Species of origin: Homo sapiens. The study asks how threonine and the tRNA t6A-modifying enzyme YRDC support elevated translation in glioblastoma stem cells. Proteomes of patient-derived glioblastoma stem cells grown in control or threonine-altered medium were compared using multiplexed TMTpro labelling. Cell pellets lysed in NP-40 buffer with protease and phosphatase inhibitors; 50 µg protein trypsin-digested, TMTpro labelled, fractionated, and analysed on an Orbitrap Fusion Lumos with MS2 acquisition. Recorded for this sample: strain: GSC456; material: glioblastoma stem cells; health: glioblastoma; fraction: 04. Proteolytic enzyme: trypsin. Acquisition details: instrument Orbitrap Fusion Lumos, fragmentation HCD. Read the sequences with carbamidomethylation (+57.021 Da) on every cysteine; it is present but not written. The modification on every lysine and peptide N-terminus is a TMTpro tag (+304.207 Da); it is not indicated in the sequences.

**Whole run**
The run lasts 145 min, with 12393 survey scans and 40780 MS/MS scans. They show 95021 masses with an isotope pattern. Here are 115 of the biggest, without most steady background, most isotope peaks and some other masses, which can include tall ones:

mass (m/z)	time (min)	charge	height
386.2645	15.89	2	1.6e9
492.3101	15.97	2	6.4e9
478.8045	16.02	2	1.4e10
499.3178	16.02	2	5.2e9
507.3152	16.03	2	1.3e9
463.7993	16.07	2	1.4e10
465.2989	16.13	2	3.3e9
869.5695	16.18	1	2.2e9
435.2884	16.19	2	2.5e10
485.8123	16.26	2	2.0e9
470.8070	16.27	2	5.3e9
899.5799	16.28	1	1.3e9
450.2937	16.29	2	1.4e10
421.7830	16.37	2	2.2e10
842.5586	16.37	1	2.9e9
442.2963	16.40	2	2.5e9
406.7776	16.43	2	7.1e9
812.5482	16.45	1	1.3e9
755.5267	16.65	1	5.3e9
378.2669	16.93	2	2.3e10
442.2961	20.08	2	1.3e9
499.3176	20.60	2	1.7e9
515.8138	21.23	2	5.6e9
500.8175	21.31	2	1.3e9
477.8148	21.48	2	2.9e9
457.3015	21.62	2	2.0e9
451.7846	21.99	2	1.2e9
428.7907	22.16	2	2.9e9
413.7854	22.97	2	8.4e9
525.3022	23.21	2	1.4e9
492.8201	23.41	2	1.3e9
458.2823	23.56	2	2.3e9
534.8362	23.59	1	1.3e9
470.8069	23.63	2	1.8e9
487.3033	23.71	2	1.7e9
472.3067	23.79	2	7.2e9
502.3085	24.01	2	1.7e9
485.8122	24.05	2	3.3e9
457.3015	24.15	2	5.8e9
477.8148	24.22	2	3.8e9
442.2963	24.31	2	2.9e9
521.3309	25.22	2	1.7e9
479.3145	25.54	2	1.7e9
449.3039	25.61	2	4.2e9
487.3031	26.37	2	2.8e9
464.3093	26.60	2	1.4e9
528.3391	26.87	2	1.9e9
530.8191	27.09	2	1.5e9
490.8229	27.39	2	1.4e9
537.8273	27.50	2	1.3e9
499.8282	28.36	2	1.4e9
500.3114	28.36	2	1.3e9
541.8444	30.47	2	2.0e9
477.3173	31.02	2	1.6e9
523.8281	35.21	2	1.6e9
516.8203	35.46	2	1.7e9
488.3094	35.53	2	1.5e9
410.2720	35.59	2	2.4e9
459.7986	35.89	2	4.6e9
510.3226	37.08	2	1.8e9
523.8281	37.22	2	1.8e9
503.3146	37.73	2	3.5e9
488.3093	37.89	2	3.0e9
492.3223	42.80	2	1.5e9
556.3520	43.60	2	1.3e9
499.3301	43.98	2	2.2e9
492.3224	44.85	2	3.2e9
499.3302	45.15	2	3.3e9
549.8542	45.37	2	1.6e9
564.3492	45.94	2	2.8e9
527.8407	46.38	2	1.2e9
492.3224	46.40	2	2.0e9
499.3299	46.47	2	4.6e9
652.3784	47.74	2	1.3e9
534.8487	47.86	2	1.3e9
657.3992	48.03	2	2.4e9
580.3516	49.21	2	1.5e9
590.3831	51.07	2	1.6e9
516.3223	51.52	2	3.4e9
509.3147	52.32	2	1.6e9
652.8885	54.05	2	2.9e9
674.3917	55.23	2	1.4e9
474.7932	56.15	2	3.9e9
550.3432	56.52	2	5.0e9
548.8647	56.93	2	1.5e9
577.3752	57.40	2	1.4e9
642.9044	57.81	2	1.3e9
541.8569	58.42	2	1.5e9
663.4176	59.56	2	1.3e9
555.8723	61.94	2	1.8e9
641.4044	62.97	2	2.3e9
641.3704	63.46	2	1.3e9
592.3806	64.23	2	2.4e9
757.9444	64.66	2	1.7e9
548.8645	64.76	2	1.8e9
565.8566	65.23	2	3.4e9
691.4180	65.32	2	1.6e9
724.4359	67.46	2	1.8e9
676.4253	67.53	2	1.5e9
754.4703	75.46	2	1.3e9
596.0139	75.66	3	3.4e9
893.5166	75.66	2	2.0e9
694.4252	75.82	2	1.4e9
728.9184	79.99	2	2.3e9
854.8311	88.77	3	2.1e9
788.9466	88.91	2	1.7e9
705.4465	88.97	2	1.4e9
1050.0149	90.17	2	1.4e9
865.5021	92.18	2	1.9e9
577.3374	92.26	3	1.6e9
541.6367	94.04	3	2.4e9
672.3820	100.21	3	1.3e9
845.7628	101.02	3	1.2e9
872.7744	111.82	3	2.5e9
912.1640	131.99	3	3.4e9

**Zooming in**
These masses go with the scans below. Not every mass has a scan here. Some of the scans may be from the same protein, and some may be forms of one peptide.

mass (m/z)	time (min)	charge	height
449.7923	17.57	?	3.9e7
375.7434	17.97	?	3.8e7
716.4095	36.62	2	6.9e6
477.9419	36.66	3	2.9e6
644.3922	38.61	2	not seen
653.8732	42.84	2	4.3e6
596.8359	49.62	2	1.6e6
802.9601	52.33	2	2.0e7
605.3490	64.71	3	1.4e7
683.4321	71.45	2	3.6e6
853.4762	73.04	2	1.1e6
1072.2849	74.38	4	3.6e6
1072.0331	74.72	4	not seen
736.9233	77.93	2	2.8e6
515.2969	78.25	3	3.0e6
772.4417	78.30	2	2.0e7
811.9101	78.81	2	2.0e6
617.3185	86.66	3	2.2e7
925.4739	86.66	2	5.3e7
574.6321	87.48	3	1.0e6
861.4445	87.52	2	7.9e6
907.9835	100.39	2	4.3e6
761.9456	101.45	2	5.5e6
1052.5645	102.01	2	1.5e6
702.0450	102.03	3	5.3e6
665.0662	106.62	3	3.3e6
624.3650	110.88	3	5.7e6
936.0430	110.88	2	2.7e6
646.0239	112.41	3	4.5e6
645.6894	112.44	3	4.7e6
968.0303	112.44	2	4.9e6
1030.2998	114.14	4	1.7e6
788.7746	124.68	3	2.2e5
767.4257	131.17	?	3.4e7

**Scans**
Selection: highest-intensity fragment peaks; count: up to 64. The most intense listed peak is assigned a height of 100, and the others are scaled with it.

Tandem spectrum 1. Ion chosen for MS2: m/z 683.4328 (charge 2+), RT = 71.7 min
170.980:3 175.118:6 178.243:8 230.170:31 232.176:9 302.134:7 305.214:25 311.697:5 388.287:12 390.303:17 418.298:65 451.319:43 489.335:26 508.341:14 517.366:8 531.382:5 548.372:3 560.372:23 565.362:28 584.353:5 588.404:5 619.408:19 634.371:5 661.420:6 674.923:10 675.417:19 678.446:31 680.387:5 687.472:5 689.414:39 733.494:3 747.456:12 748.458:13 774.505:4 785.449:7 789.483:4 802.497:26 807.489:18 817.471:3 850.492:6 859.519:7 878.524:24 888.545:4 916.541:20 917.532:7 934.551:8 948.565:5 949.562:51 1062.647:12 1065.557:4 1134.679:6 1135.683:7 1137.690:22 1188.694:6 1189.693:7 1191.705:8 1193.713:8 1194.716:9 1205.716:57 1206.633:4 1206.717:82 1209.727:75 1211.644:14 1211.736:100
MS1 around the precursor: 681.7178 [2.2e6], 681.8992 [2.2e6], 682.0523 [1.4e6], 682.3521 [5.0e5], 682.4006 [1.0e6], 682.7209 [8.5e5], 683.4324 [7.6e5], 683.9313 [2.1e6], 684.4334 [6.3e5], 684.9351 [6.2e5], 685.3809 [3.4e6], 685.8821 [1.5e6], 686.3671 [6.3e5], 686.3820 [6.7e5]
Interpreted peaks: 451.319: y1 +K, 619.408: y3 +PA, 948.565: y6 +LTD, 418.298: b1 +I, 531.382: b2 +L, 747.456: b4 +TD, 817.471: y5-H2O, 390.303: a1, 674.923: p-NH3 2+, 305.214: cleaved tag
Peptide: ILTDPAK
Assignment confidence: 0.80
Not ruled out: nothing close
Source protein: tRNA N(3)-cytidine methyltransferase METTL8, mitochondrial (METTL8, Q9H825), if the peptide is right

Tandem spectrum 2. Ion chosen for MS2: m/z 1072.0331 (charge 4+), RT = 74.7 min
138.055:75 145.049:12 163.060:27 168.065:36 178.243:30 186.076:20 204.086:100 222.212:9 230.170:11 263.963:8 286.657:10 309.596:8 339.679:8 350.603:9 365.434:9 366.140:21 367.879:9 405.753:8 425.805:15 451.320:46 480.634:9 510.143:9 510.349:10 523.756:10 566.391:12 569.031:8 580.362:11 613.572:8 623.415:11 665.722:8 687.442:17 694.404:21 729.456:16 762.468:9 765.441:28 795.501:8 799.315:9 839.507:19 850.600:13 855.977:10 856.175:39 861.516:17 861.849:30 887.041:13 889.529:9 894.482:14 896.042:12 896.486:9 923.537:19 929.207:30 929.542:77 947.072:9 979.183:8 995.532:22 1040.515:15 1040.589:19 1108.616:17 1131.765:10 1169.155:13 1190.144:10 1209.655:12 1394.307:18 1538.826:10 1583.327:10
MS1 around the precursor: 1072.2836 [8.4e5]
Interpreted peaks: 451.320: y1 +K, 580.362: y2 +E, 694.404: y3 +N, 765.441: y4 +A, 894.482: y5 +E, 995.532: y6 +T, 1108.616: y7 +I, 1209.655: y8 +T, 850.600: b2 +KI, 425.805: b2 2+, 1131.765: b5 +PAI, 566.391: b5 2+, 623.415: b6 2+ +N, 687.442: b7 2+ +Q, 729.456: b8-NH3 2+, 138.055: oxonium HexNAc fragment, 168.065: oxonium HexNAc-2H2O, 186.076: oxonium HexNAc-H2O, 204.086: oxonium HexNAc, 366.140: oxonium HexHexNAc, 861.516: Y0 3+, 929.207: Y1 3+, 861.849: Y0 3+ M+1, 929.542: Y1 3+ M+1
Peptide: KIPAIN[+1702.5813]QTITEANEK
Assignment confidence: 0.90
Not ruled out: nothing close
Source protein: Laminin subunit gamma-1 (LAMC1, P11047)

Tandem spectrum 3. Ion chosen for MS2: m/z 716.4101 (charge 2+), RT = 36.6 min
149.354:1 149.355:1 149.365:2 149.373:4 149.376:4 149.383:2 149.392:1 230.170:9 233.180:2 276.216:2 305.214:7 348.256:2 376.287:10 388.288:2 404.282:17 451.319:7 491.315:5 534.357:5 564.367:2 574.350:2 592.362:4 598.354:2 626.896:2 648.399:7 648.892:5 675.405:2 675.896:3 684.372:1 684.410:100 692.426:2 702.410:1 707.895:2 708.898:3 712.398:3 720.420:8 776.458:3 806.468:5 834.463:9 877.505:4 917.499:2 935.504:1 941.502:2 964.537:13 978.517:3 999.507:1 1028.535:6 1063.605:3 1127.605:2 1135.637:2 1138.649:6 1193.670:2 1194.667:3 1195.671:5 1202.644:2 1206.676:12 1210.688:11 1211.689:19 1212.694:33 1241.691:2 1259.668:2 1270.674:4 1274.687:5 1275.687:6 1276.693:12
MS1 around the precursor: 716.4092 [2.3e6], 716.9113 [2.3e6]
Interpreted peaks: 451.319: y1 +K, 598.354: y2 +M[+15.9949], 712.398: y3 +N, 941.502: y5 +TQ, 1028.535: y6 +S, 404.282: b1 +V, 491.315: b2 +S, 592.362: b3 +T, 720.420: b4 +Q, 834.463: b5 +N, 534.357: y2-CH4SO, 648.399: y3-CH4SO, 776.458: y4-CH4SO, 877.505: y5-CH4SO, 964.537: y6-CH4SO, 574.350: b3-H2O, 702.410: b4-H2O, 917.499: b6-CH4SO, 376.287: a1, 564.367: a3, 692.426: a4, 806.468: a5, 684.410: p-CH4SO 2+, 707.895: p-NH3 2+, 305.214: cleaved tag
Peptide: VSTQNM[+15.9949]K
Assignment confidence: 0.99
Not ruled out: nothing close
Source protein: Abl interactor 2 (ABI2, Q9NYB9)

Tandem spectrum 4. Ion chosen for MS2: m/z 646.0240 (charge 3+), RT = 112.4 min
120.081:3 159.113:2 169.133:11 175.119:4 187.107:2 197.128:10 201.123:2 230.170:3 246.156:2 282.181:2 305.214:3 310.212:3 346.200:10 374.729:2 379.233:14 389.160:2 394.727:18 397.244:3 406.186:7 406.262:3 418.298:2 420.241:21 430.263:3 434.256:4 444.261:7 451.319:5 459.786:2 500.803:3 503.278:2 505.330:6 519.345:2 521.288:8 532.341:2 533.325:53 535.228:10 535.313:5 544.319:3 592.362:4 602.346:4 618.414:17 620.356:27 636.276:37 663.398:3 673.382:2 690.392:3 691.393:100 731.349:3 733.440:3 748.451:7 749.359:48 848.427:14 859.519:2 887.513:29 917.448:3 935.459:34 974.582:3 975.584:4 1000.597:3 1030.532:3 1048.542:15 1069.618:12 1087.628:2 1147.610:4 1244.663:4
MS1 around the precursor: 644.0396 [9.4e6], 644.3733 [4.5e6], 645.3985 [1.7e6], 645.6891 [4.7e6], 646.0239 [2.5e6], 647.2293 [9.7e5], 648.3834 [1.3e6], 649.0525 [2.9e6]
Interpreted peaks: 175.119: y1 +R, 246.156: y2 +A, 406.186: y3 +C, 535.228: y4 +E, 636.276: y5 +T, 749.359: y6 +L, 848.427: y7 +V, 935.459: y8 +S, 1048.542: y9 +L, 1147.610: y10 +V, 1244.663: y11 +P, 434.256: b1 +E, 521.288: b2 +S, 620.356: b3 +V, 691.393: b4 +A, 887.513: b6 +PV, 1000.597: b7 +L, 1087.628: b8 +S, 389.160: y3-NH3, 731.349: y6-H2O, 917.448: y8-H2O, 1030.532: y9-H2O, 503.278: b2-H2O, 602.346: b3-H2O, 673.382: b4-H2O, 1069.618: b8-H2O, 406.262: a1, 592.362: a3, 663.398: a4, 859.519: a6, 159.113: int(SV-CO), 169.133: int(PV-CO), 187.107: int(SV), 197.128: int(PV), 201.123: int(LS), 310.212: int(PVL), 397.244: int(PVLS), 305.214: cleaved tag
Peptide: ESVAPVLSVLTECAR via the M+1 peak
Assignment confidence: 0.99
Not ruled out: nothing close
Source protein: Chaperone Ric-8A (RIC8A, Q9NPQ8)

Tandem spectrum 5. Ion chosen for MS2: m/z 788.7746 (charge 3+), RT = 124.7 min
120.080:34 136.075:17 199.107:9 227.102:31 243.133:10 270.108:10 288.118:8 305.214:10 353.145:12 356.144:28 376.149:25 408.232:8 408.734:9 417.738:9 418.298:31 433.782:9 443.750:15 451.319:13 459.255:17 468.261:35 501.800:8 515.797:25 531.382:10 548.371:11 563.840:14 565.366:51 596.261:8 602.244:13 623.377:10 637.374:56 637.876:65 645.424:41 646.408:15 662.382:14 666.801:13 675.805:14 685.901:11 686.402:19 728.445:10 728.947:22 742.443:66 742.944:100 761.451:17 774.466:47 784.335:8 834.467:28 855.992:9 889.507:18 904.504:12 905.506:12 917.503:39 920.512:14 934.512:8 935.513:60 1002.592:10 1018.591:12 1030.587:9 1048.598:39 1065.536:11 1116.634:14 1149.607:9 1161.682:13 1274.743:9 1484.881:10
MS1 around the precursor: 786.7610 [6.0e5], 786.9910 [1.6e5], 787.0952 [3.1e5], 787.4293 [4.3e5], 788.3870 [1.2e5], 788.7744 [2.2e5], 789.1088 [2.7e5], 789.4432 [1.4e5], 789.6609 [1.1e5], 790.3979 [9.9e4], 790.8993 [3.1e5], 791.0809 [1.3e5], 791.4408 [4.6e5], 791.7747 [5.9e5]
Interpreted peaks: 662.382: y6, 761.451: y7 +V, 889.507: y8 +Q, 1002.592: y9 +L, 501.800: y9 2+, 1116.634: y10 +N, 418.298: b1 +I, 531.382: b2 +L, 646.408: b3 +D, 774.466: b4 +Q, 1149.607: b7 +PYD, 136.075: imm Y, 305.214: cleaved tag
Peptide: ILDQPYDVNLQVTSVLSR
Assignment confidence: 0.99
Not ruled out: nothing close
Source protein: FHF complex subunit HOOK interacting protein 2A (FHIP2A, Q5W0V3)

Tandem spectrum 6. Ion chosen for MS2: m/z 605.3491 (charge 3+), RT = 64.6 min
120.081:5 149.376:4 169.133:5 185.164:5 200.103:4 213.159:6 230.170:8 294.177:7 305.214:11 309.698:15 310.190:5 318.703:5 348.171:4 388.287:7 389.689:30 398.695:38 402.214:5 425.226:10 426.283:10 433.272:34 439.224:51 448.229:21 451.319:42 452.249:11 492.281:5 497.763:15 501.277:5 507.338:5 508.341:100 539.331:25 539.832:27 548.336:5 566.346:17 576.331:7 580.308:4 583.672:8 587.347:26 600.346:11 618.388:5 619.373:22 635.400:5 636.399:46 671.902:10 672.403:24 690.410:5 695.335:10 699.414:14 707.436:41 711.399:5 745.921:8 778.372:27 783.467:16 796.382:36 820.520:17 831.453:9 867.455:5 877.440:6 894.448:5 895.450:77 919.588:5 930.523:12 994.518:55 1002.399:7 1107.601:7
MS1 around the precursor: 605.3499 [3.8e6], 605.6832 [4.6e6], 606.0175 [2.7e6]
Interpreted peaks: 451.319: y1 +K, 508.341: y2 +G, 636.399: y3 +Q, 318.703: y3 2+, 707.436: y4 +A, 820.520: y5 +L, 919.588: y6 +V, 452.249: b1 +M[+15.9949], 580.308: b2 +Q, 695.335: b3 +D, 796.382: b4 +T, 895.450: b5 +V, 994.518: b6 +V, 1107.601: b7 +L, 618.388: y3-H2O, 619.373: y3-NH3, 310.190: y3-NH3 2+, 690.410: y4-NH3, 778.372: b4-H2O, 831.453: b5-CH4SO, 877.440: b5-H2O, 930.523: b6-CH4SO, 867.455: a5, 185.164: int(VL-CO), 200.103: int(AQ), 213.159: int(VL), 305.214: cleaved tag
Peptide: M[+15.9949]QDTVVLAQGK
Assignment confidence: 0.99
Not ruled out: nothing close
Source protein: Liprin-beta-1 (PPFIBP1, Q86W92)

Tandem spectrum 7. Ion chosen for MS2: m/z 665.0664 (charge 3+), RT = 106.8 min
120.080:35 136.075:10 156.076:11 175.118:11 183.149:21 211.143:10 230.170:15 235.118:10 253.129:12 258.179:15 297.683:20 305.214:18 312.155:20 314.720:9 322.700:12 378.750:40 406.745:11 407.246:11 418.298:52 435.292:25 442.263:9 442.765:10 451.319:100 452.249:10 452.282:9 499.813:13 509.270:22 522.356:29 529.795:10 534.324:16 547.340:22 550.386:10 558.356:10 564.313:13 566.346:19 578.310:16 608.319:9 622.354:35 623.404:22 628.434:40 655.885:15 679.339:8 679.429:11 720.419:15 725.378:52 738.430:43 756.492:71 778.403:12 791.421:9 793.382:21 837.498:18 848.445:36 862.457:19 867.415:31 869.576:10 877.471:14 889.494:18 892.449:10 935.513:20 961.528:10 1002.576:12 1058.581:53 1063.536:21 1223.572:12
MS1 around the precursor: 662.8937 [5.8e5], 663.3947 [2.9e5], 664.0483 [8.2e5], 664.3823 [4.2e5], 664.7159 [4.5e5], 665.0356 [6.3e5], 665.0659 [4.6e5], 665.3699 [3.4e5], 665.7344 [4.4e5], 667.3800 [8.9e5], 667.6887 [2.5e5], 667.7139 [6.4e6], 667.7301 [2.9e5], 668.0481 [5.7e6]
Interpreted peaks: 451.319: y1 +K, 522.356: y2 +A, 623.404: y3 +T, 738.430: y4 +D, 837.498: y5 +V, 418.298: b1 +L, 628.434: b3 +PI, 756.492: b4 +Q, 869.576: b5 +L, 720.419: y4-H2O, 452.282: int(PIQL), 305.214: cleaved tag
Peptide: LPIQLESAVDTAK
Assignment confidence: 0.99
Not ruled out: nothing close
Source protein: Muscarinic acetylcholine receptor M3 (CHRM3, P20309)

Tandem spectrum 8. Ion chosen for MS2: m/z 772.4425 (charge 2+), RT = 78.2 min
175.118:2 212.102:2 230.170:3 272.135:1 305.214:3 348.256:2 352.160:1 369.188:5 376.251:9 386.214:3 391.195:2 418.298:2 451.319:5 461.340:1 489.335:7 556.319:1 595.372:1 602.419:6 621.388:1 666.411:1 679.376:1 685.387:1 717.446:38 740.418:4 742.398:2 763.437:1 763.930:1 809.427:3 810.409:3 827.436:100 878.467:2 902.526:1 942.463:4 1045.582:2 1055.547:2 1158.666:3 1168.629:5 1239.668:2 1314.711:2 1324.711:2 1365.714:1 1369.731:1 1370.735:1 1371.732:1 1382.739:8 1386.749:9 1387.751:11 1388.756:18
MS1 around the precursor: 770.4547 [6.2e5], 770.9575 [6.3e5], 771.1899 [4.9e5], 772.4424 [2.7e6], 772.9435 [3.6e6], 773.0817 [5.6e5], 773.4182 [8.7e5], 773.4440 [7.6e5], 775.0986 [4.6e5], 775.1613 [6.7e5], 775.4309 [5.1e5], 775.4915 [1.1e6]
Interpreted peaks: 175.118: y1 +R, 386.214: y3 +PN, 556.319: y5 +GL, 827.436: y8 +PSS, 942.463: y9 +D, 1055.547: y10 +I, 1168.629: y11 +L, 376.251: b1 +A, 489.335: b2 +L, 602.419: b3 +I, 717.446: b4 +D, 1045.582: b8, 1158.666: b9 +L, 272.135: y2-NH3, 369.188: y3-NH3, 809.427: y8-H2O, 810.409: y8-NH3, 348.256: a1, 461.340: a2, 763.437: p-H2O 2+, 763.930: p-NH3 2+, 212.102: int(PN), 305.214: cleaved tag
Peptide: ALIDPSSGLPNR
Assignment confidence: 0.99
Not ruled out: nothing close
Source protein: Proteasome inhibitor PI31 subunit (PSMF1, Q92530)

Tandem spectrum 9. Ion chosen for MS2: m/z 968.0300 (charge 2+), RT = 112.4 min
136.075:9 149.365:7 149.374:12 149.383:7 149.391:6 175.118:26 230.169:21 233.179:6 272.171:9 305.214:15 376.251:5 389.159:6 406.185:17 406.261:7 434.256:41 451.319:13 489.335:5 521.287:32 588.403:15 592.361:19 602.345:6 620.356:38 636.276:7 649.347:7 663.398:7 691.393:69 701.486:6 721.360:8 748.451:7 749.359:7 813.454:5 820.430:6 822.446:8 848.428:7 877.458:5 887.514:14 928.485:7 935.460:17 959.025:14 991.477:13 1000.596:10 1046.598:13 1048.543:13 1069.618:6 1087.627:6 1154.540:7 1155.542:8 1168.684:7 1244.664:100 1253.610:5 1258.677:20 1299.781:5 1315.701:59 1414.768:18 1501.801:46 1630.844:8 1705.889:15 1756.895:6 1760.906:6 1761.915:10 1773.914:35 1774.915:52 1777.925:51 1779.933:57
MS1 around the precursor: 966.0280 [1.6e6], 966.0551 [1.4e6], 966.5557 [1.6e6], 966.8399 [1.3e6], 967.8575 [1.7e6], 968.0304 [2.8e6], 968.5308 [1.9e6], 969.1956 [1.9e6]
Interpreted peaks: 175.118: y1 +R, 406.185: y3 +CA, 636.276: y5 +TE, 749.359: y6 +L, 848.428: y7 +V, 935.460: y8 +S, 1048.543: y9 +L, 1244.664: y11 +PV, 1315.701: y12 +A, 1414.768: y13 +V, 1501.801: y14 +S, 434.256: b1 +E, 521.287: b2 +S, 620.356: b3 +V, 691.393: b4 +A, 887.514: b6 +PV, 1000.596: b7 +L, 1087.627: b8 +S, 1299.781: b10 +VL, 389.159: y3-NH3, 649.347: y12-H2O 2+, 602.345: b3-H2O, 1069.618: b8-H2O, 1168.684: b9-H2O, 406.261: a1, 592.361: a3, 663.398: a4, 959.025: p-H2O 2+, 305.214: cleaved tag
Peptide: ESVAPVLSVLTECAR
Assignment confidence: 0.99
Not ruled out: nothing close
Source protein: Chaperone Ric-8A (RIC8A, Q9NPQ8)

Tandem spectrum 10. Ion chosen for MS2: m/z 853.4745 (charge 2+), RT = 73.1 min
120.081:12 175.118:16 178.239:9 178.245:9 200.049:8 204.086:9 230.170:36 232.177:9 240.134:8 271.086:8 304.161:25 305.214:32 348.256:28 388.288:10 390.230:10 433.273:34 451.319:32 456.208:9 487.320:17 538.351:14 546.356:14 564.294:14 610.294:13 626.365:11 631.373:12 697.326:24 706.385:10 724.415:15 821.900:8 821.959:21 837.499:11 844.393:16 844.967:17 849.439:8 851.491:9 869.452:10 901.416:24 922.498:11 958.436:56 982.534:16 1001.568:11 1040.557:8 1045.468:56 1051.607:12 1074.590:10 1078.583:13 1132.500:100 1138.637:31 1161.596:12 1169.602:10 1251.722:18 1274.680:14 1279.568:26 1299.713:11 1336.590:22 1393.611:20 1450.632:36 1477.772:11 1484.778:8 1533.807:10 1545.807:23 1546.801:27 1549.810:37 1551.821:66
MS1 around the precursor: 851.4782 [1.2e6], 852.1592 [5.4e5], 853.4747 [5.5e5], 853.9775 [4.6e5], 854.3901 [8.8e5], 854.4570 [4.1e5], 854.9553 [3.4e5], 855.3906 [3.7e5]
Interpreted peaks: 451.319: y1 +K, 538.351: y2 +S, 724.415: y4 +GE, 837.499: y5 +L, 433.273: b1 +Q, 546.356: b2 +I, 706.385: b3 +C, 869.452: b4 +Y, 982.534: b5 +L, 844.967: p-NH3 2+, 305.214: cleaved tag
Peptide: QICYLGESK
Assignment confidence: 0.90
Not ruled out: nothing close
Source protein: Exportin-4 (XPO4, Q9C0E2)

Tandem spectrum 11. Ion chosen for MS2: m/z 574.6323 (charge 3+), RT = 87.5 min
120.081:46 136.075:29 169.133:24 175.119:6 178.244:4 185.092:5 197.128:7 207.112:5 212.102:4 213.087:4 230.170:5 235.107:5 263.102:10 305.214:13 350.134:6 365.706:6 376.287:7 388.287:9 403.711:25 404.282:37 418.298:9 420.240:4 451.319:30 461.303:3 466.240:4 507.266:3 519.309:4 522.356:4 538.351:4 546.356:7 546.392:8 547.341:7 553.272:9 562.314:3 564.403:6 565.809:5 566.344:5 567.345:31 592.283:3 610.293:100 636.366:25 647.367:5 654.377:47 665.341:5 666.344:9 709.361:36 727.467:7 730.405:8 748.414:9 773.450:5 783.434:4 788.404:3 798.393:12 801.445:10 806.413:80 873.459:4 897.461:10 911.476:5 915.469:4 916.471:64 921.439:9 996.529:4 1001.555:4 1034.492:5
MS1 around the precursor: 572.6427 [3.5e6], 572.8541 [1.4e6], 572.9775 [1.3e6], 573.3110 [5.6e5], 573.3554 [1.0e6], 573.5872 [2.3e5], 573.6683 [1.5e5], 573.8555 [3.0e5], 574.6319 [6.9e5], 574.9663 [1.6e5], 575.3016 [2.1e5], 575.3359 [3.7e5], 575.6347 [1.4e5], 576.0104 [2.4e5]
Interpreted peaks: 175.119: y1 +R, 466.240: y3 +YQ, 553.272: y4 +S, 610.293: y5 +G, 709.361: y6 +V, 806.413: y7 +P, 403.711: y7 2+, 921.439: y8 +D, 404.282: b1 +V, 567.345: b2 +Y, 654.377: b3 +S, 801.445: b4 +F, 916.471: b5 +D, 592.283: y5-H2O, 788.404: y7-H2O, 636.366: b3-H2O, 783.434: b4-H2O, 376.287: a1, 773.450: a4, 169.133: int(PV-CO), 185.092: int(DP-CO), 197.128: int(PV), 207.112: int(SF-CO), 213.087: int(DP), 235.107: int(SF), 263.102: int(FD), 350.134: int(SFD), 120.081: imm F, 136.075: imm Y, 305.214: cleaved tag
Peptide: VYSFDPVGSYQR
Assignment confidence: 0.99
Not ruled out: nothing close
Source protein: Proteasome subunit beta type-1 (PSMB1, P20618)

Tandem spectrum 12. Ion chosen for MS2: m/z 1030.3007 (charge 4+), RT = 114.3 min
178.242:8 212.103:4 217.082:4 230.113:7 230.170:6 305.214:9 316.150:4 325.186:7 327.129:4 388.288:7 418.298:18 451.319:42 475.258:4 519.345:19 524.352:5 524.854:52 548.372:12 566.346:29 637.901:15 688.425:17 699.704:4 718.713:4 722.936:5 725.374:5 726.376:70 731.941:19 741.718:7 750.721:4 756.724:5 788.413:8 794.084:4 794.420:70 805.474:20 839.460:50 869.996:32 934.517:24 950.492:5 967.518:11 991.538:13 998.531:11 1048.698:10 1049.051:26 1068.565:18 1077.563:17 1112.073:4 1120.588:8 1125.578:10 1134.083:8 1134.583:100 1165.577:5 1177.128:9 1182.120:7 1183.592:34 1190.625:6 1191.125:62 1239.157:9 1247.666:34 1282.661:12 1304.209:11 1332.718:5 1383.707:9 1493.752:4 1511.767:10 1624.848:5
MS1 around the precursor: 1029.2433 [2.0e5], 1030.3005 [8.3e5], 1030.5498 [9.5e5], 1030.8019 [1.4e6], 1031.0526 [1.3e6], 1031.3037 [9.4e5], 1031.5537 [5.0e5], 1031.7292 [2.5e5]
Interpreted peaks: 451.319: y1 +K, 566.346: y2 +D, 726.376: y3 +C, 839.460: y4 +L, 967.518: y5 +Q, 1068.565: y6 +T, 1183.592: y7 +D, 1282.661: y8 +V, 1383.707: y9 +T, 1511.767: y11 +GA, 1624.848: y12 +L, 418.298: b1 +L, 519.345: b2 +T, 1048.698: b4 +PK, 524.854: b4 2+, 637.901: b6 2+ +PE, 688.425: b7 2+ +T, 731.941: b8 2+ +S, 805.474: b9 2+ +F, 869.996: b10 2+ +E, 934.517: b11 2+ +E, 991.538: b12 2+ +N, 1049.051: b13 2+ +D, 1077.563: b14 2+ +G, 1134.583: b15 2+ +N, 1191.125: b16 2+ +I, 1247.666: b17 2+ +I, 1304.209: b18 2+ +L, 1332.718: b19 2+ +G, 950.492: y5-NH3, 475.258: y5-H2O 2+, 1165.577: y7-H2O, 1493.752: y11-H2O, 722.936: b8-H2O 2+, 1125.578: b15-H2O 2+, 1182.120: b16-H2O 2+, 1239.157: b17-NH3 2+, 212.103: int(TQ-H2O), 217.082: int(DT), 230.113: int(TQ), 316.150: int(TVD), 305.214: cleaved tag
Peptide: LTPKPETSFEENDGNIILGATVDTQLCDK
Assignment confidence: 0.99
Not ruled out: nothing close
Source protein: Liprin-beta-1 (PPFIBP1, Q86W92)

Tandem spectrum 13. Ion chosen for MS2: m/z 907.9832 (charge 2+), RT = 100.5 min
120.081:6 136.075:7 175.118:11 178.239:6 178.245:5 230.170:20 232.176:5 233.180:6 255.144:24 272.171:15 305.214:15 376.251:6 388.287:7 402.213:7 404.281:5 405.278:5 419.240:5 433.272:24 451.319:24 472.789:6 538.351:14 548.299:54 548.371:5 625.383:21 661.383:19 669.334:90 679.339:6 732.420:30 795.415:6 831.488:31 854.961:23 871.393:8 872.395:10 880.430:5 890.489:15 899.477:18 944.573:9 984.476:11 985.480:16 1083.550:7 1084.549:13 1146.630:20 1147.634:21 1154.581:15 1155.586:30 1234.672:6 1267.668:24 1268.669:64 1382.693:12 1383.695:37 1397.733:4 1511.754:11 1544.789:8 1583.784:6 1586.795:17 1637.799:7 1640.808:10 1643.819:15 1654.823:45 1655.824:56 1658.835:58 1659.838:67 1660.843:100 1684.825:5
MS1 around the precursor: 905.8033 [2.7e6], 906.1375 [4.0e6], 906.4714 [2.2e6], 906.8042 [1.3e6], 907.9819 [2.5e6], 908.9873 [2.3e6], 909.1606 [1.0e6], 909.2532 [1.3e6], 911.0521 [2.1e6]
Interpreted peaks: 175.118: y1 +R, 272.171: y2 +P, 419.240: y3 +F, 669.334: y5 +SY, 871.393: y7 +SD, 984.476: y8 +I, 1083.550: y9 +V, 1154.581: y10 +A, 1267.668: y11 +I, 1382.693: y12 +D, 433.272: b1 +Q, 548.299: b2 +D, 661.383: b3 +I, 732.420: b4 +A, 831.488: b5 +V, 944.573: b6 +I, 1146.630: b8 +SD, 255.144: y2-NH3, 402.213: y3-NH3, 405.278: a1, 899.477: p-NH3 2+, 120.081: imm F, 136.075: imm Y, 305.214: cleaved tag, 1147.634: b8 M+1
Peptide: QDIAVISDSYFPR
Assignment confidence: 0.99
Not ruled out: nothing close
Source protein: Laminin subunit gamma-1 (LAMC1, P11047)

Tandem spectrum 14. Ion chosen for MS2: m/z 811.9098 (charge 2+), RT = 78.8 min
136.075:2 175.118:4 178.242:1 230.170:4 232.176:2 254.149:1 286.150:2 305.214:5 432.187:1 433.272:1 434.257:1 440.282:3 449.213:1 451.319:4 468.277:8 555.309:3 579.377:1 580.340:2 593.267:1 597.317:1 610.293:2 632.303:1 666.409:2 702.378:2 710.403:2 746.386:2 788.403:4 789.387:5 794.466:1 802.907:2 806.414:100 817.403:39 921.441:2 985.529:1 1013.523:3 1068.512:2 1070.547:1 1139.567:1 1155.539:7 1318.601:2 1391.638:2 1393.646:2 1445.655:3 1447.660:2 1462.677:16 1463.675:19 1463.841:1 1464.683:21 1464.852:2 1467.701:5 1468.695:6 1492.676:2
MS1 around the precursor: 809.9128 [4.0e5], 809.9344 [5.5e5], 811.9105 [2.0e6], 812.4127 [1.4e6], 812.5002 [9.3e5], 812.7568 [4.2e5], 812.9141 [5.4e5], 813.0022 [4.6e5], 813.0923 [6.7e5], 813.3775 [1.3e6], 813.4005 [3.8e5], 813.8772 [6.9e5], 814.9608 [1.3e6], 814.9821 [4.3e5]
Relative to scan 11, this peptide measures about 99.07 Da lighter. The peaks in common include scan 11's y1, y5, y7 and y8. Shifted by that mass: scan 11's b2 to 468.277 (b1 here), b3 to 555.309 (b2 here), b4 to 702.378 (b3 here), b5 to 817.403 (b4 here).
Interpreted peaks: 175.118: y1 +R, 610.293: y5, 806.414: y7 +PV, 921.441: y8 +D, 1068.512: y9 +F, 1155.539: y10 +S, 468.277: b1 +Y, 555.309: b2 +S, 702.378: b3 +F, 817.403: b4 +D, 1013.523: b6 +PV, 1070.547: b7 +G, 286.150: y2-NH3, 449.213: y3-NH3, 593.267: y5-NH3, 788.403: y7-H2O, 789.387: y7-NH3, 1139.567: b8-H2O, 440.282: a1, 985.529: a6, 802.907: p-H2O 2+, 254.149: int(PVG), 632.303: int(PVGSYQ), 136.075: imm Y, 305.214: cleaved tag
Peptide: YSFDPVGSYQR
Assignment confidence: 0.99
Not ruled out: nothing close
Source protein: Proteasome subunit beta type-1 (PSMB1, P20618)

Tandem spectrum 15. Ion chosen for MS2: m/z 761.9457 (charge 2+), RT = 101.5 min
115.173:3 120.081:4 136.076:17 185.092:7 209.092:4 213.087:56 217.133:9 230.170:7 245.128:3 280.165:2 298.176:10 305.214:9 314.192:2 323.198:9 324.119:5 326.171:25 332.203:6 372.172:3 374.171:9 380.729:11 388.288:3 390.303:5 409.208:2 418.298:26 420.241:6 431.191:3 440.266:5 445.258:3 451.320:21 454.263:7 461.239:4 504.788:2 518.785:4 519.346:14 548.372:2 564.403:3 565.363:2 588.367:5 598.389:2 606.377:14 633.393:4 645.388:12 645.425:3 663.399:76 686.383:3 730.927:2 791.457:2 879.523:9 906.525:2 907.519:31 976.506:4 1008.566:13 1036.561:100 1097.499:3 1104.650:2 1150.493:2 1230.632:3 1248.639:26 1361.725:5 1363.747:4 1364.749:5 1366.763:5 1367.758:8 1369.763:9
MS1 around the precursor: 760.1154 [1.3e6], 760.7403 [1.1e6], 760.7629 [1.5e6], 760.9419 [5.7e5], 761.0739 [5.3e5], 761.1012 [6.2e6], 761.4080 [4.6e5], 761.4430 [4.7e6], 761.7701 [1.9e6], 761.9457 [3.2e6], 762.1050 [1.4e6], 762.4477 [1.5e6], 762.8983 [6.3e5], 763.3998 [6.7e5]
Interpreted peaks: -
Peptide: no peptide assigned

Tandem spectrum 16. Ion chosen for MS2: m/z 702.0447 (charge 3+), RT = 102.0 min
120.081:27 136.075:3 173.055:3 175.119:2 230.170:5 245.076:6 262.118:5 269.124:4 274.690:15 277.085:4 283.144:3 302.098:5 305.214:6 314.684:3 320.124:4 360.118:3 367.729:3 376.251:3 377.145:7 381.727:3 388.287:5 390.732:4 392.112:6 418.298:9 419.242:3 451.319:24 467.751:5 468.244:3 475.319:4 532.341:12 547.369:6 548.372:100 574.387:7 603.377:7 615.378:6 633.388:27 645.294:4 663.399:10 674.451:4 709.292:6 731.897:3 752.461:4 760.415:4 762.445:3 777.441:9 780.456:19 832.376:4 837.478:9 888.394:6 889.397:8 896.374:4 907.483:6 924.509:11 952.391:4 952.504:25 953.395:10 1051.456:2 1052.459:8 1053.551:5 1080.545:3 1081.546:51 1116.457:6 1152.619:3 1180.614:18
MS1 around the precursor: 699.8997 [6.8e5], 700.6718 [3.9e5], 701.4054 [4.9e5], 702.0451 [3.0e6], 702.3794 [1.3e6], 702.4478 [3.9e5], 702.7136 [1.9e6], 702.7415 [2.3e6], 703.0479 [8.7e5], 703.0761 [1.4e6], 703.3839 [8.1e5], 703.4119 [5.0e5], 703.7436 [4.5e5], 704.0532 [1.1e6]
Interpreted peaks: 451.319: y1 +K, 548.372: y2 +P, 274.690: y2 2+, 663.399: y3 +D, 777.441: y4 +N, 924.509: y5 +F, 1152.619: y7 +EV, 418.298: b1 +L, 532.341: b2 +N, 633.388: b3 +T, 780.456: b4 +F, 837.478: b5 +G, 952.504: b6 +D, 1081.546: b7 +E, 1180.614: b8 +V, 760.415: y4-NH3, 907.483: y5-NH3, 615.378: b3-H2O, 762.445: b4-H2O, 752.461: a4, 1053.551: a7, 173.055: int(GD), 245.076: int(DE), 262.118: int(FN), 302.098: int(GDE), 320.124: int(FGD), 377.145: int(FND), 120.081: imm F, 305.214: cleaved tag
Peptide: LNTFGDEVFNDPK
Assignment confidence: 0.99
Not ruled out: nothing close
Source protein: Laminin subunit gamma-1 (LAMC1, P11047)

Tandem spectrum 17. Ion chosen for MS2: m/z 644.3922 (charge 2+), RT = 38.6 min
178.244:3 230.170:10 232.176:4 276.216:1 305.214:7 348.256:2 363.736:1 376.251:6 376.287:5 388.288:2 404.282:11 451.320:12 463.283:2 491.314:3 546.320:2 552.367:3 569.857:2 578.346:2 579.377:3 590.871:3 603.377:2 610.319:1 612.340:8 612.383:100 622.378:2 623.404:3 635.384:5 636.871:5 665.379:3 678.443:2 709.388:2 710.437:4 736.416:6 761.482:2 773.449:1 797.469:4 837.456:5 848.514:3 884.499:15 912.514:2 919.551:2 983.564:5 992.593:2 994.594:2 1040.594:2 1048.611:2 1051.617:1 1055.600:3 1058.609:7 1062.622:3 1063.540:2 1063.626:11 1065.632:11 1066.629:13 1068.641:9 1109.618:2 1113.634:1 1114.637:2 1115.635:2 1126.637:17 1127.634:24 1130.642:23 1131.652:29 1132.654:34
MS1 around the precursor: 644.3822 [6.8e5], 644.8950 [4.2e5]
Interpreted peaks: 451.320: y1 +K, 552.367: y2 +T, 623.404: y3 +A, 710.437: y4 +S, 797.469: y5 +S, 884.499: y6 +S, 404.282: b1 +V, 491.314: b2 +S, 578.346: b3 +S, 665.379: b4 +S, 736.416: b5 +A, 837.456: b6 +T, 376.287: a1, 635.384: p-H2O 2+, 305.214: cleaved tag
Peptide: VSSSATK
Assignment confidence: 0.99
Not ruled out: nothing close
Source protein: Ubiquitin-associated protein 1 (UBAP1, Q9NZ09)

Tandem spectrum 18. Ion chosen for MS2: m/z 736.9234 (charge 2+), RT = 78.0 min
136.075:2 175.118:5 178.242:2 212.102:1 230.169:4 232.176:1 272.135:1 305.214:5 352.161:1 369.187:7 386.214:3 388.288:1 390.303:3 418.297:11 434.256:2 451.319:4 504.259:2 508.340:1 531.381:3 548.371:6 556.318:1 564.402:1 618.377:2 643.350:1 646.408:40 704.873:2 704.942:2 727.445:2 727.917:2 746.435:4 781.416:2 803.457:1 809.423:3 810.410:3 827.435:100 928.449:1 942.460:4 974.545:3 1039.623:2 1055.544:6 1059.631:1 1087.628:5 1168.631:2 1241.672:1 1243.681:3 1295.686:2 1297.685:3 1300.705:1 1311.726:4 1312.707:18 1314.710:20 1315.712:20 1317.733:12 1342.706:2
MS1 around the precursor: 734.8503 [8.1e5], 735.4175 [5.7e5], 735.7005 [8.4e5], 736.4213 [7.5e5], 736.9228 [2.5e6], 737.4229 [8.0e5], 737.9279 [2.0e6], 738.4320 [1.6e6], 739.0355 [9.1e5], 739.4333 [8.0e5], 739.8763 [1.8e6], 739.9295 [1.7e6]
Compared with scan 8, this peptide measures about 71.04 Da lighter. Shared peaks include scan 8's y1, y3, y5, y8, y9 and y10. Shifted by that mass: that scan's b2 to 418.297 (b1 here), b3 to 531.381 (b2 here), b4 to 646.408 (b3 here), b8 to 974.545 (b7 here), b9 to 1087.628 (b8 here).
Interpreted peaks: 175.118: y1 +R, 386.214: y3 +PN, 556.318: y5 +GL, 643.350: y6 +S, 827.435: y8 +PS, 942.460: y9 +D, 1055.544: y10 +I, 418.297: b1 +L, 531.381: b2 +I, 646.408: b3 +D, 974.545: b7, 1087.628: b8 +L, 272.135: y2-NH3, 369.187: y3-NH3, 809.423: y8-H2O, 810.410: y8-NH3, 390.303: a1, 1059.631: a8, 727.917: p-H2O 2+, 212.102: int(PN), 305.214: cleaved tag
Peptide: LIDPSSGLPNR
Assignment confidence: 0.99
Not ruled out: nothing close
Source protein: Proteasome inhibitor PI31 subunit (PSMF1, Q92530)

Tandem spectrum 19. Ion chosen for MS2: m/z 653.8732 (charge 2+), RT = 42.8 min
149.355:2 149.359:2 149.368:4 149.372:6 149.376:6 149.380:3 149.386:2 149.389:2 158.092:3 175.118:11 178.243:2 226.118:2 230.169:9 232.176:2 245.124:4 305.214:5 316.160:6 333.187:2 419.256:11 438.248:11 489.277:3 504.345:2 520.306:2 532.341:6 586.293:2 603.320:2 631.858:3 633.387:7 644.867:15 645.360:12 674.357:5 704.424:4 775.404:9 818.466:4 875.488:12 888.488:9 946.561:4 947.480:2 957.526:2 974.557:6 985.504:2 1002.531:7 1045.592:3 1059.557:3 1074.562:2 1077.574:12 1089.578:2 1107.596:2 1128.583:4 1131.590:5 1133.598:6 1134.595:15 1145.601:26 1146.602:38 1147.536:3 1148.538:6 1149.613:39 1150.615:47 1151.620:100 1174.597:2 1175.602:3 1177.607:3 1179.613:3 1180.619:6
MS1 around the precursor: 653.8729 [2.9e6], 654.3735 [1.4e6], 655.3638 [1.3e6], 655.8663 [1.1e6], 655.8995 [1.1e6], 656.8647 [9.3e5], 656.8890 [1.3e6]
Interpreted peaks: 175.118: y1 +R, 333.187: y3 +AS, 489.277: y5 +GV, 603.320: y6 +N, 674.357: y7 +A, 775.404: y8 +T, 888.488: y9 +L, 419.256: b1 +N, 532.341: b2 +L, 633.387: b3 +T, 704.424: b4 +A, 818.466: b5 +N, 875.488: b6 +G, 974.557: b7 +V, 1045.592: b8 +A, 158.092: y1-NH3, 245.124: y2-NH3, 316.160: y3-NH3, 586.293: y6-NH3, 957.526: b7-NH3, 504.345: a2, 946.561: a7, 644.867: p-H2O 2+, 645.360: p-NH3 2+, 305.214: cleaved tag
Peptide: NLTANGVASR
Assignment confidence: 0.99
Not ruled out: nothing close
Source protein: Exportin-4 (XPO4, Q9C0E2)

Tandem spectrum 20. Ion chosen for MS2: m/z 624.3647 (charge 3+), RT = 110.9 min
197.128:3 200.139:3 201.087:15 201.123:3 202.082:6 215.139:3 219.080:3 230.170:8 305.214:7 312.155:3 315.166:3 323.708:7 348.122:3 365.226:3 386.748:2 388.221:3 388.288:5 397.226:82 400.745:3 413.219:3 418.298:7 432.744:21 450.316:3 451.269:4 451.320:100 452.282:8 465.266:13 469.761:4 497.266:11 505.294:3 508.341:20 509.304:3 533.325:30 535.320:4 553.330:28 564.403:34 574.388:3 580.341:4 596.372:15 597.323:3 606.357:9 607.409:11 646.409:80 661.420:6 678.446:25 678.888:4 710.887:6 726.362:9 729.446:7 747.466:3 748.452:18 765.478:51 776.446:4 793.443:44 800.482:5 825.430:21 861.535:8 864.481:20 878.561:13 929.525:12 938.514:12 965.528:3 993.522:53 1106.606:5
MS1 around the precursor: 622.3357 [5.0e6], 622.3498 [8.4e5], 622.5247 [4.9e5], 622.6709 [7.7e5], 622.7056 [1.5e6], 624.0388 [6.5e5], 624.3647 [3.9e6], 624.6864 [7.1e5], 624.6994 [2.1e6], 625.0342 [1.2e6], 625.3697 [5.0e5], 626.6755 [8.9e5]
Interpreted peaks: 451.320: y1 +K, 564.403: y2 +L, 678.446: y3 +N, 765.478: y4 +S, 878.561: y5 +I, 418.298: b1 +L, 533.325: b2 +D, 646.409: b3 +L, 793.443: b4 +M[+15.9949], 864.481: b5 +A, 993.522: b6 +E, 1106.606: b7 +I, 661.420: y3-NH3, 747.466: y4-H2O, 748.452: y4-NH3, 861.535: y5-NH3, 729.446: b4-CH4SO, 800.482: b5-CH4SO, 929.525: b6-CH4SO, 965.528: a6, 201.087: int(AE), 201.123: int(IS), 202.082: int(SN), 219.080: int(M[+15.9949]A), 315.166: int(ISN), 348.122: int(M[+15.9949]AE), 305.214: cleaved tag
Peptide: LDLM[+15.9949]AEISNLK
Assignment confidence: 0.99
Not ruled out: nothing close
Source protein: Liprin-beta-1 (PPFIBP1, Q86W92)

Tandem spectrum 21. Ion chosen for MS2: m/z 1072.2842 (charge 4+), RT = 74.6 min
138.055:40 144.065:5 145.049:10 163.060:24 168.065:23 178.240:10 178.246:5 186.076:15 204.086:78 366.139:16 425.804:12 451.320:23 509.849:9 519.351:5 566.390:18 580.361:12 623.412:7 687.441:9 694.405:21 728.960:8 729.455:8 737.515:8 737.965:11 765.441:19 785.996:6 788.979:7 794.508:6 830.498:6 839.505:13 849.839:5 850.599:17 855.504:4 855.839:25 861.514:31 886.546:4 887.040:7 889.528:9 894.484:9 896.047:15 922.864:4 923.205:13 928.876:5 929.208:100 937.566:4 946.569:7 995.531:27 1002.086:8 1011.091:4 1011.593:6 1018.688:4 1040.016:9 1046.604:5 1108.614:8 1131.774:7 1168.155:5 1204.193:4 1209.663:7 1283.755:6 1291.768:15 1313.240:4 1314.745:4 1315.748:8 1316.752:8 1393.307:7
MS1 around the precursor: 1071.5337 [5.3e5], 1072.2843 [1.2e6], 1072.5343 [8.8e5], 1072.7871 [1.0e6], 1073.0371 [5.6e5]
Interpreted peaks: 451.320: y1 +K, 580.361: y2 +E, 694.405: y3 +N, 765.441: y4 +A, 894.484: y5 +E, 995.531: y6 +T, 1108.614: y7 +I, 1209.663: y8 +T, 737.515: b1 +K, 850.599: b2 +I, 425.804: b2 2+, 1018.688: b4 +PA, 509.849: b4 2+, 1131.774: b5 +I, 566.390: b5 2+, 623.412: b6 2+ +N, 687.441: b7 2+ +Q, 737.965: b8 2+ +T, 794.508: b9 2+ +I, 1002.086: b13 2+, 728.960: b8-H2O 2+, 729.455: b8-NH3 2+, 785.996: b9-NH3 2+, 138.055: oxonium HexNAc fragment, 144.065: oxonium HexNAc fragment, 168.065: oxonium HexNAc-2H2O, 186.076: oxonium HexNAc-H2O, 204.086: oxonium HexNAc, 366.139: oxonium HexHexNAc, 861.514: Y0 3+, 929.208: Y1 3+, 1291.768: Y0 2+, 1393.307: Y1 2+
Peptide: KIPAIN[+1702.5813]QTITEANEK via the M+1 peak
Assignment confidence: 0.90
Not ruled out: nothing close
Source protein: Laminin subunit gamma-1 (LAMC1, P11047)

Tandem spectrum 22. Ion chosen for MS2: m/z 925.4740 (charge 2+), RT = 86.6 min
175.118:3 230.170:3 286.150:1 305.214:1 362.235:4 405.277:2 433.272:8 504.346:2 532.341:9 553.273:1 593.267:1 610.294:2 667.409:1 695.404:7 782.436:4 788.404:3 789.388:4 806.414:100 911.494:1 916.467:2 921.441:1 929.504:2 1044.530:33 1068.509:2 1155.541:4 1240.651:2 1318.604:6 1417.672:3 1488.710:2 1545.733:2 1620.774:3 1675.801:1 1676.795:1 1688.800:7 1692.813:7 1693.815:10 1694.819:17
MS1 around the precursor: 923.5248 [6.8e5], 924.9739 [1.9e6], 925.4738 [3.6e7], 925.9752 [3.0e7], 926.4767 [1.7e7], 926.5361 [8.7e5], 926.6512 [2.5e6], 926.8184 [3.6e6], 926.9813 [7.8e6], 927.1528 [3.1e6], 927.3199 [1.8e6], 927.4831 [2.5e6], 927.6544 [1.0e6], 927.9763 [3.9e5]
Relative to scan 11, the neutral mass is about 128.06 Da heavier. The peaks in common include that scan's y1, y4, y5, y7 and y8. Moved by the same mass: that scan's b1 to 532.341 (b3 here), b2 to 695.404 (b4 here), b3 to 782.436 (b5 here), b4 to 929.504 (b6 here), b5 to 1044.530 (b7 here).
Interpreted peaks: 175.118: y1 +R, 553.273: y4 +SYQ, 610.294: y5 +G, 806.414: y7 +PV, 921.441: y8 +D, 1068.509: y9 +F, 1155.541: y10 +S, 1318.604: y11 +Y, 1417.672: y12 +V, 1488.710: y13 +A, 362.235: b1 +G, 433.272: b2 +A, 532.341: b3 +V, 695.404: b4 +Y, 782.436: b5 +S, 929.504: b6 +F, 1044.530: b7 +D, 1240.651: b9 +PV, 286.150: y2-NH3, 593.267: y5-NH3, 788.404: y7-H2O, 789.388: y7-NH3, 911.494: b6-H2O, 405.277: a2, 504.346: a3, 667.409: a4, 916.467: p-H2O 2+, 305.214: cleaved tag
Peptide: GAVYSFDPVGSYQR
Assignment confidence: 0.99
Not ruled out: nothing close
Source protein: Proteasome subunit beta type-1 (PSMB1, P20618)

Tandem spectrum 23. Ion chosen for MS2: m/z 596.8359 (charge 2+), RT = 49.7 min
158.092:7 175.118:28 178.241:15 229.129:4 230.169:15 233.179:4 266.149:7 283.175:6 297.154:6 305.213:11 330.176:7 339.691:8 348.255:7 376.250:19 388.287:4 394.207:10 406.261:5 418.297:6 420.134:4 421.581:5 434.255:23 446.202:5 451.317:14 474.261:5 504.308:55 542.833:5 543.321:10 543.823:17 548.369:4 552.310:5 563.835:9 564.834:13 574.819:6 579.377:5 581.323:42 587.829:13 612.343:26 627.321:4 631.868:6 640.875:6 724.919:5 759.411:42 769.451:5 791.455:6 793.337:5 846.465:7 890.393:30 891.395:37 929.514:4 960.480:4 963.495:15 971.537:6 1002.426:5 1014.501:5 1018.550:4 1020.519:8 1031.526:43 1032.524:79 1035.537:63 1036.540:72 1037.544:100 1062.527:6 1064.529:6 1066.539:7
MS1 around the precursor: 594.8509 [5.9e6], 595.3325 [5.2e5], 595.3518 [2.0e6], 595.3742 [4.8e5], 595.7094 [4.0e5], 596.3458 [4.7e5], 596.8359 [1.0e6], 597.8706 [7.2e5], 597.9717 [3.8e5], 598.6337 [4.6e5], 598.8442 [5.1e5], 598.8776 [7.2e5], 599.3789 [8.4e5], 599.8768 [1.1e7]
Interpreted peaks: 175.118: y1 +R, 612.343: y6, 759.411: y7 +F, 434.255: b1 +E, 581.323: b2 +F, 846.465: b5 +PPA, 1018.550: b7 +TA, 158.092: y1-NH3, 229.129: y2-NH3, 330.176: y3-NH3, 406.261: a1, 587.829: p-H2O 2+, 266.149: int(PPA), 305.213: cleaved tag
Peptide: EFPPATAR
Assignment confidence: 0.90
Not ruled out: nothing close
Source protein: Proteasome inhibitor PI31 subunit (PSMF1, Q92530)

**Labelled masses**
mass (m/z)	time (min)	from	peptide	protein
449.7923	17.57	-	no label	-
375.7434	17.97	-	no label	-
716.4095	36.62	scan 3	VSTQNM[+15.9949]K	ABI2
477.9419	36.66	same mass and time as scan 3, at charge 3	VSTQNM[+15.9949]K	ABI2
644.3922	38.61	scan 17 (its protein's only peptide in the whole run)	VSSSATK	UBAP1 (rests on one peptide)
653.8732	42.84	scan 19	NLTANGVASR	XPO4
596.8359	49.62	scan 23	EFPPATAR	PSMF1
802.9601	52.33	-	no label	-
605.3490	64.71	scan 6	M[+15.9949]QDTVVLAQGK	PPFIBP1
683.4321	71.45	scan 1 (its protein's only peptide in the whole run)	ILTDPAK (uncertain)	METTL8, if the peptide is right (rests on one peptide)
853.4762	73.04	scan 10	QICYLGESK	XPO4
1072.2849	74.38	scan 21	KIPAIN[+1702.5813]QTITEANEK via the M+1 peak	LAMC1
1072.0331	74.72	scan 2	KIPAIN[+1702.5813]QTITEANEK	LAMC1
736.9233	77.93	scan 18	LIDPSSGLPNR	PSMF1
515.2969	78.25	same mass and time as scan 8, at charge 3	ALIDPSSGLPNR	PSMF1
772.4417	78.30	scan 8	ALIDPSSGLPNR	PSMF1
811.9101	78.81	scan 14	YSFDPVGSYQR	PSMB1
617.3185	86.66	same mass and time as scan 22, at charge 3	GAVYSFDPVGSYQR	PSMB1
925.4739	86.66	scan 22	GAVYSFDPVGSYQR	PSMB1
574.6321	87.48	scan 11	VYSFDPVGSYQR	PSMB1
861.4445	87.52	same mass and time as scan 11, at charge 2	VYSFDPVGSYQR	PSMB1
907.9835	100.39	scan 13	QDIAVISDSYFPR	LAMC1
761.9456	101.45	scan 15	no label	-
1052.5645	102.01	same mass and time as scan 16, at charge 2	LNTFGDEVFNDPK	LAMC1
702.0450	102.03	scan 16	LNTFGDEVFNDPK	LAMC1
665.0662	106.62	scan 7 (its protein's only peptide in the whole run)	LPIQLESAVDTAK	CHRM3 (rests on one peptide)
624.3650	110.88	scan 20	LDLM[+15.9949]AEISNLK	PPFIBP1
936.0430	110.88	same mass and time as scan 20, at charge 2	LDLM[+15.9949]AEISNLK	PPFIBP1
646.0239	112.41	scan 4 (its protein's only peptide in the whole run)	ESVAPVLSVLTECAR via the M+1 peak	RIC8A (rests on one peptide)
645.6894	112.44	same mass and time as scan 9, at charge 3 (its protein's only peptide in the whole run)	ESVAPVLSVLTECAR	RIC8A (rests on one peptide)
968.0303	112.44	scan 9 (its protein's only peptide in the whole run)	ESVAPVLSVLTECAR	RIC8A (rests on one peptide)
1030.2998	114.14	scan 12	LTPKPETSFEENDGNIILGATVDTQLCDK	PPFIBP1
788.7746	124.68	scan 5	ILDQPYDVNLQVTSVLSR	FHIP2A
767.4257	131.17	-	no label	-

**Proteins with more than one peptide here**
- Scans 2, 13, 16 and 21: 3 peptides of Laminin subunit gamma-1 (LAMC1, P11047). These scans cover residues 256-268, 545-557 and 1390-1404 of its 1609 residues.
- Scans 6, 12 and 20: 3 peptides of Liprin-beta-1 (PPFIBP1, Q86W92). These scans cover residues 170-180, 339-349 and 427-455 of its 1011 residues.
- Scans 8, 18 and 23: 3 peptides of Proteasome inhibitor PI31 subunit (PSMF1, Q92530). These scans cover residues 157-164 and 220-231 of its 271 residues.
- Scans 10 and 19: 2 peptides of Exportin-4 (XPO4, Q9C0E2). These scans cover residues 449-458 and 866-874 of its 1151 residues.
- Scans 11, 14 and 22: 3 peptides of Proteasome subunit beta type-1 (PSMB1, P20618). These scans cover residues 147-160 of its 241 residues.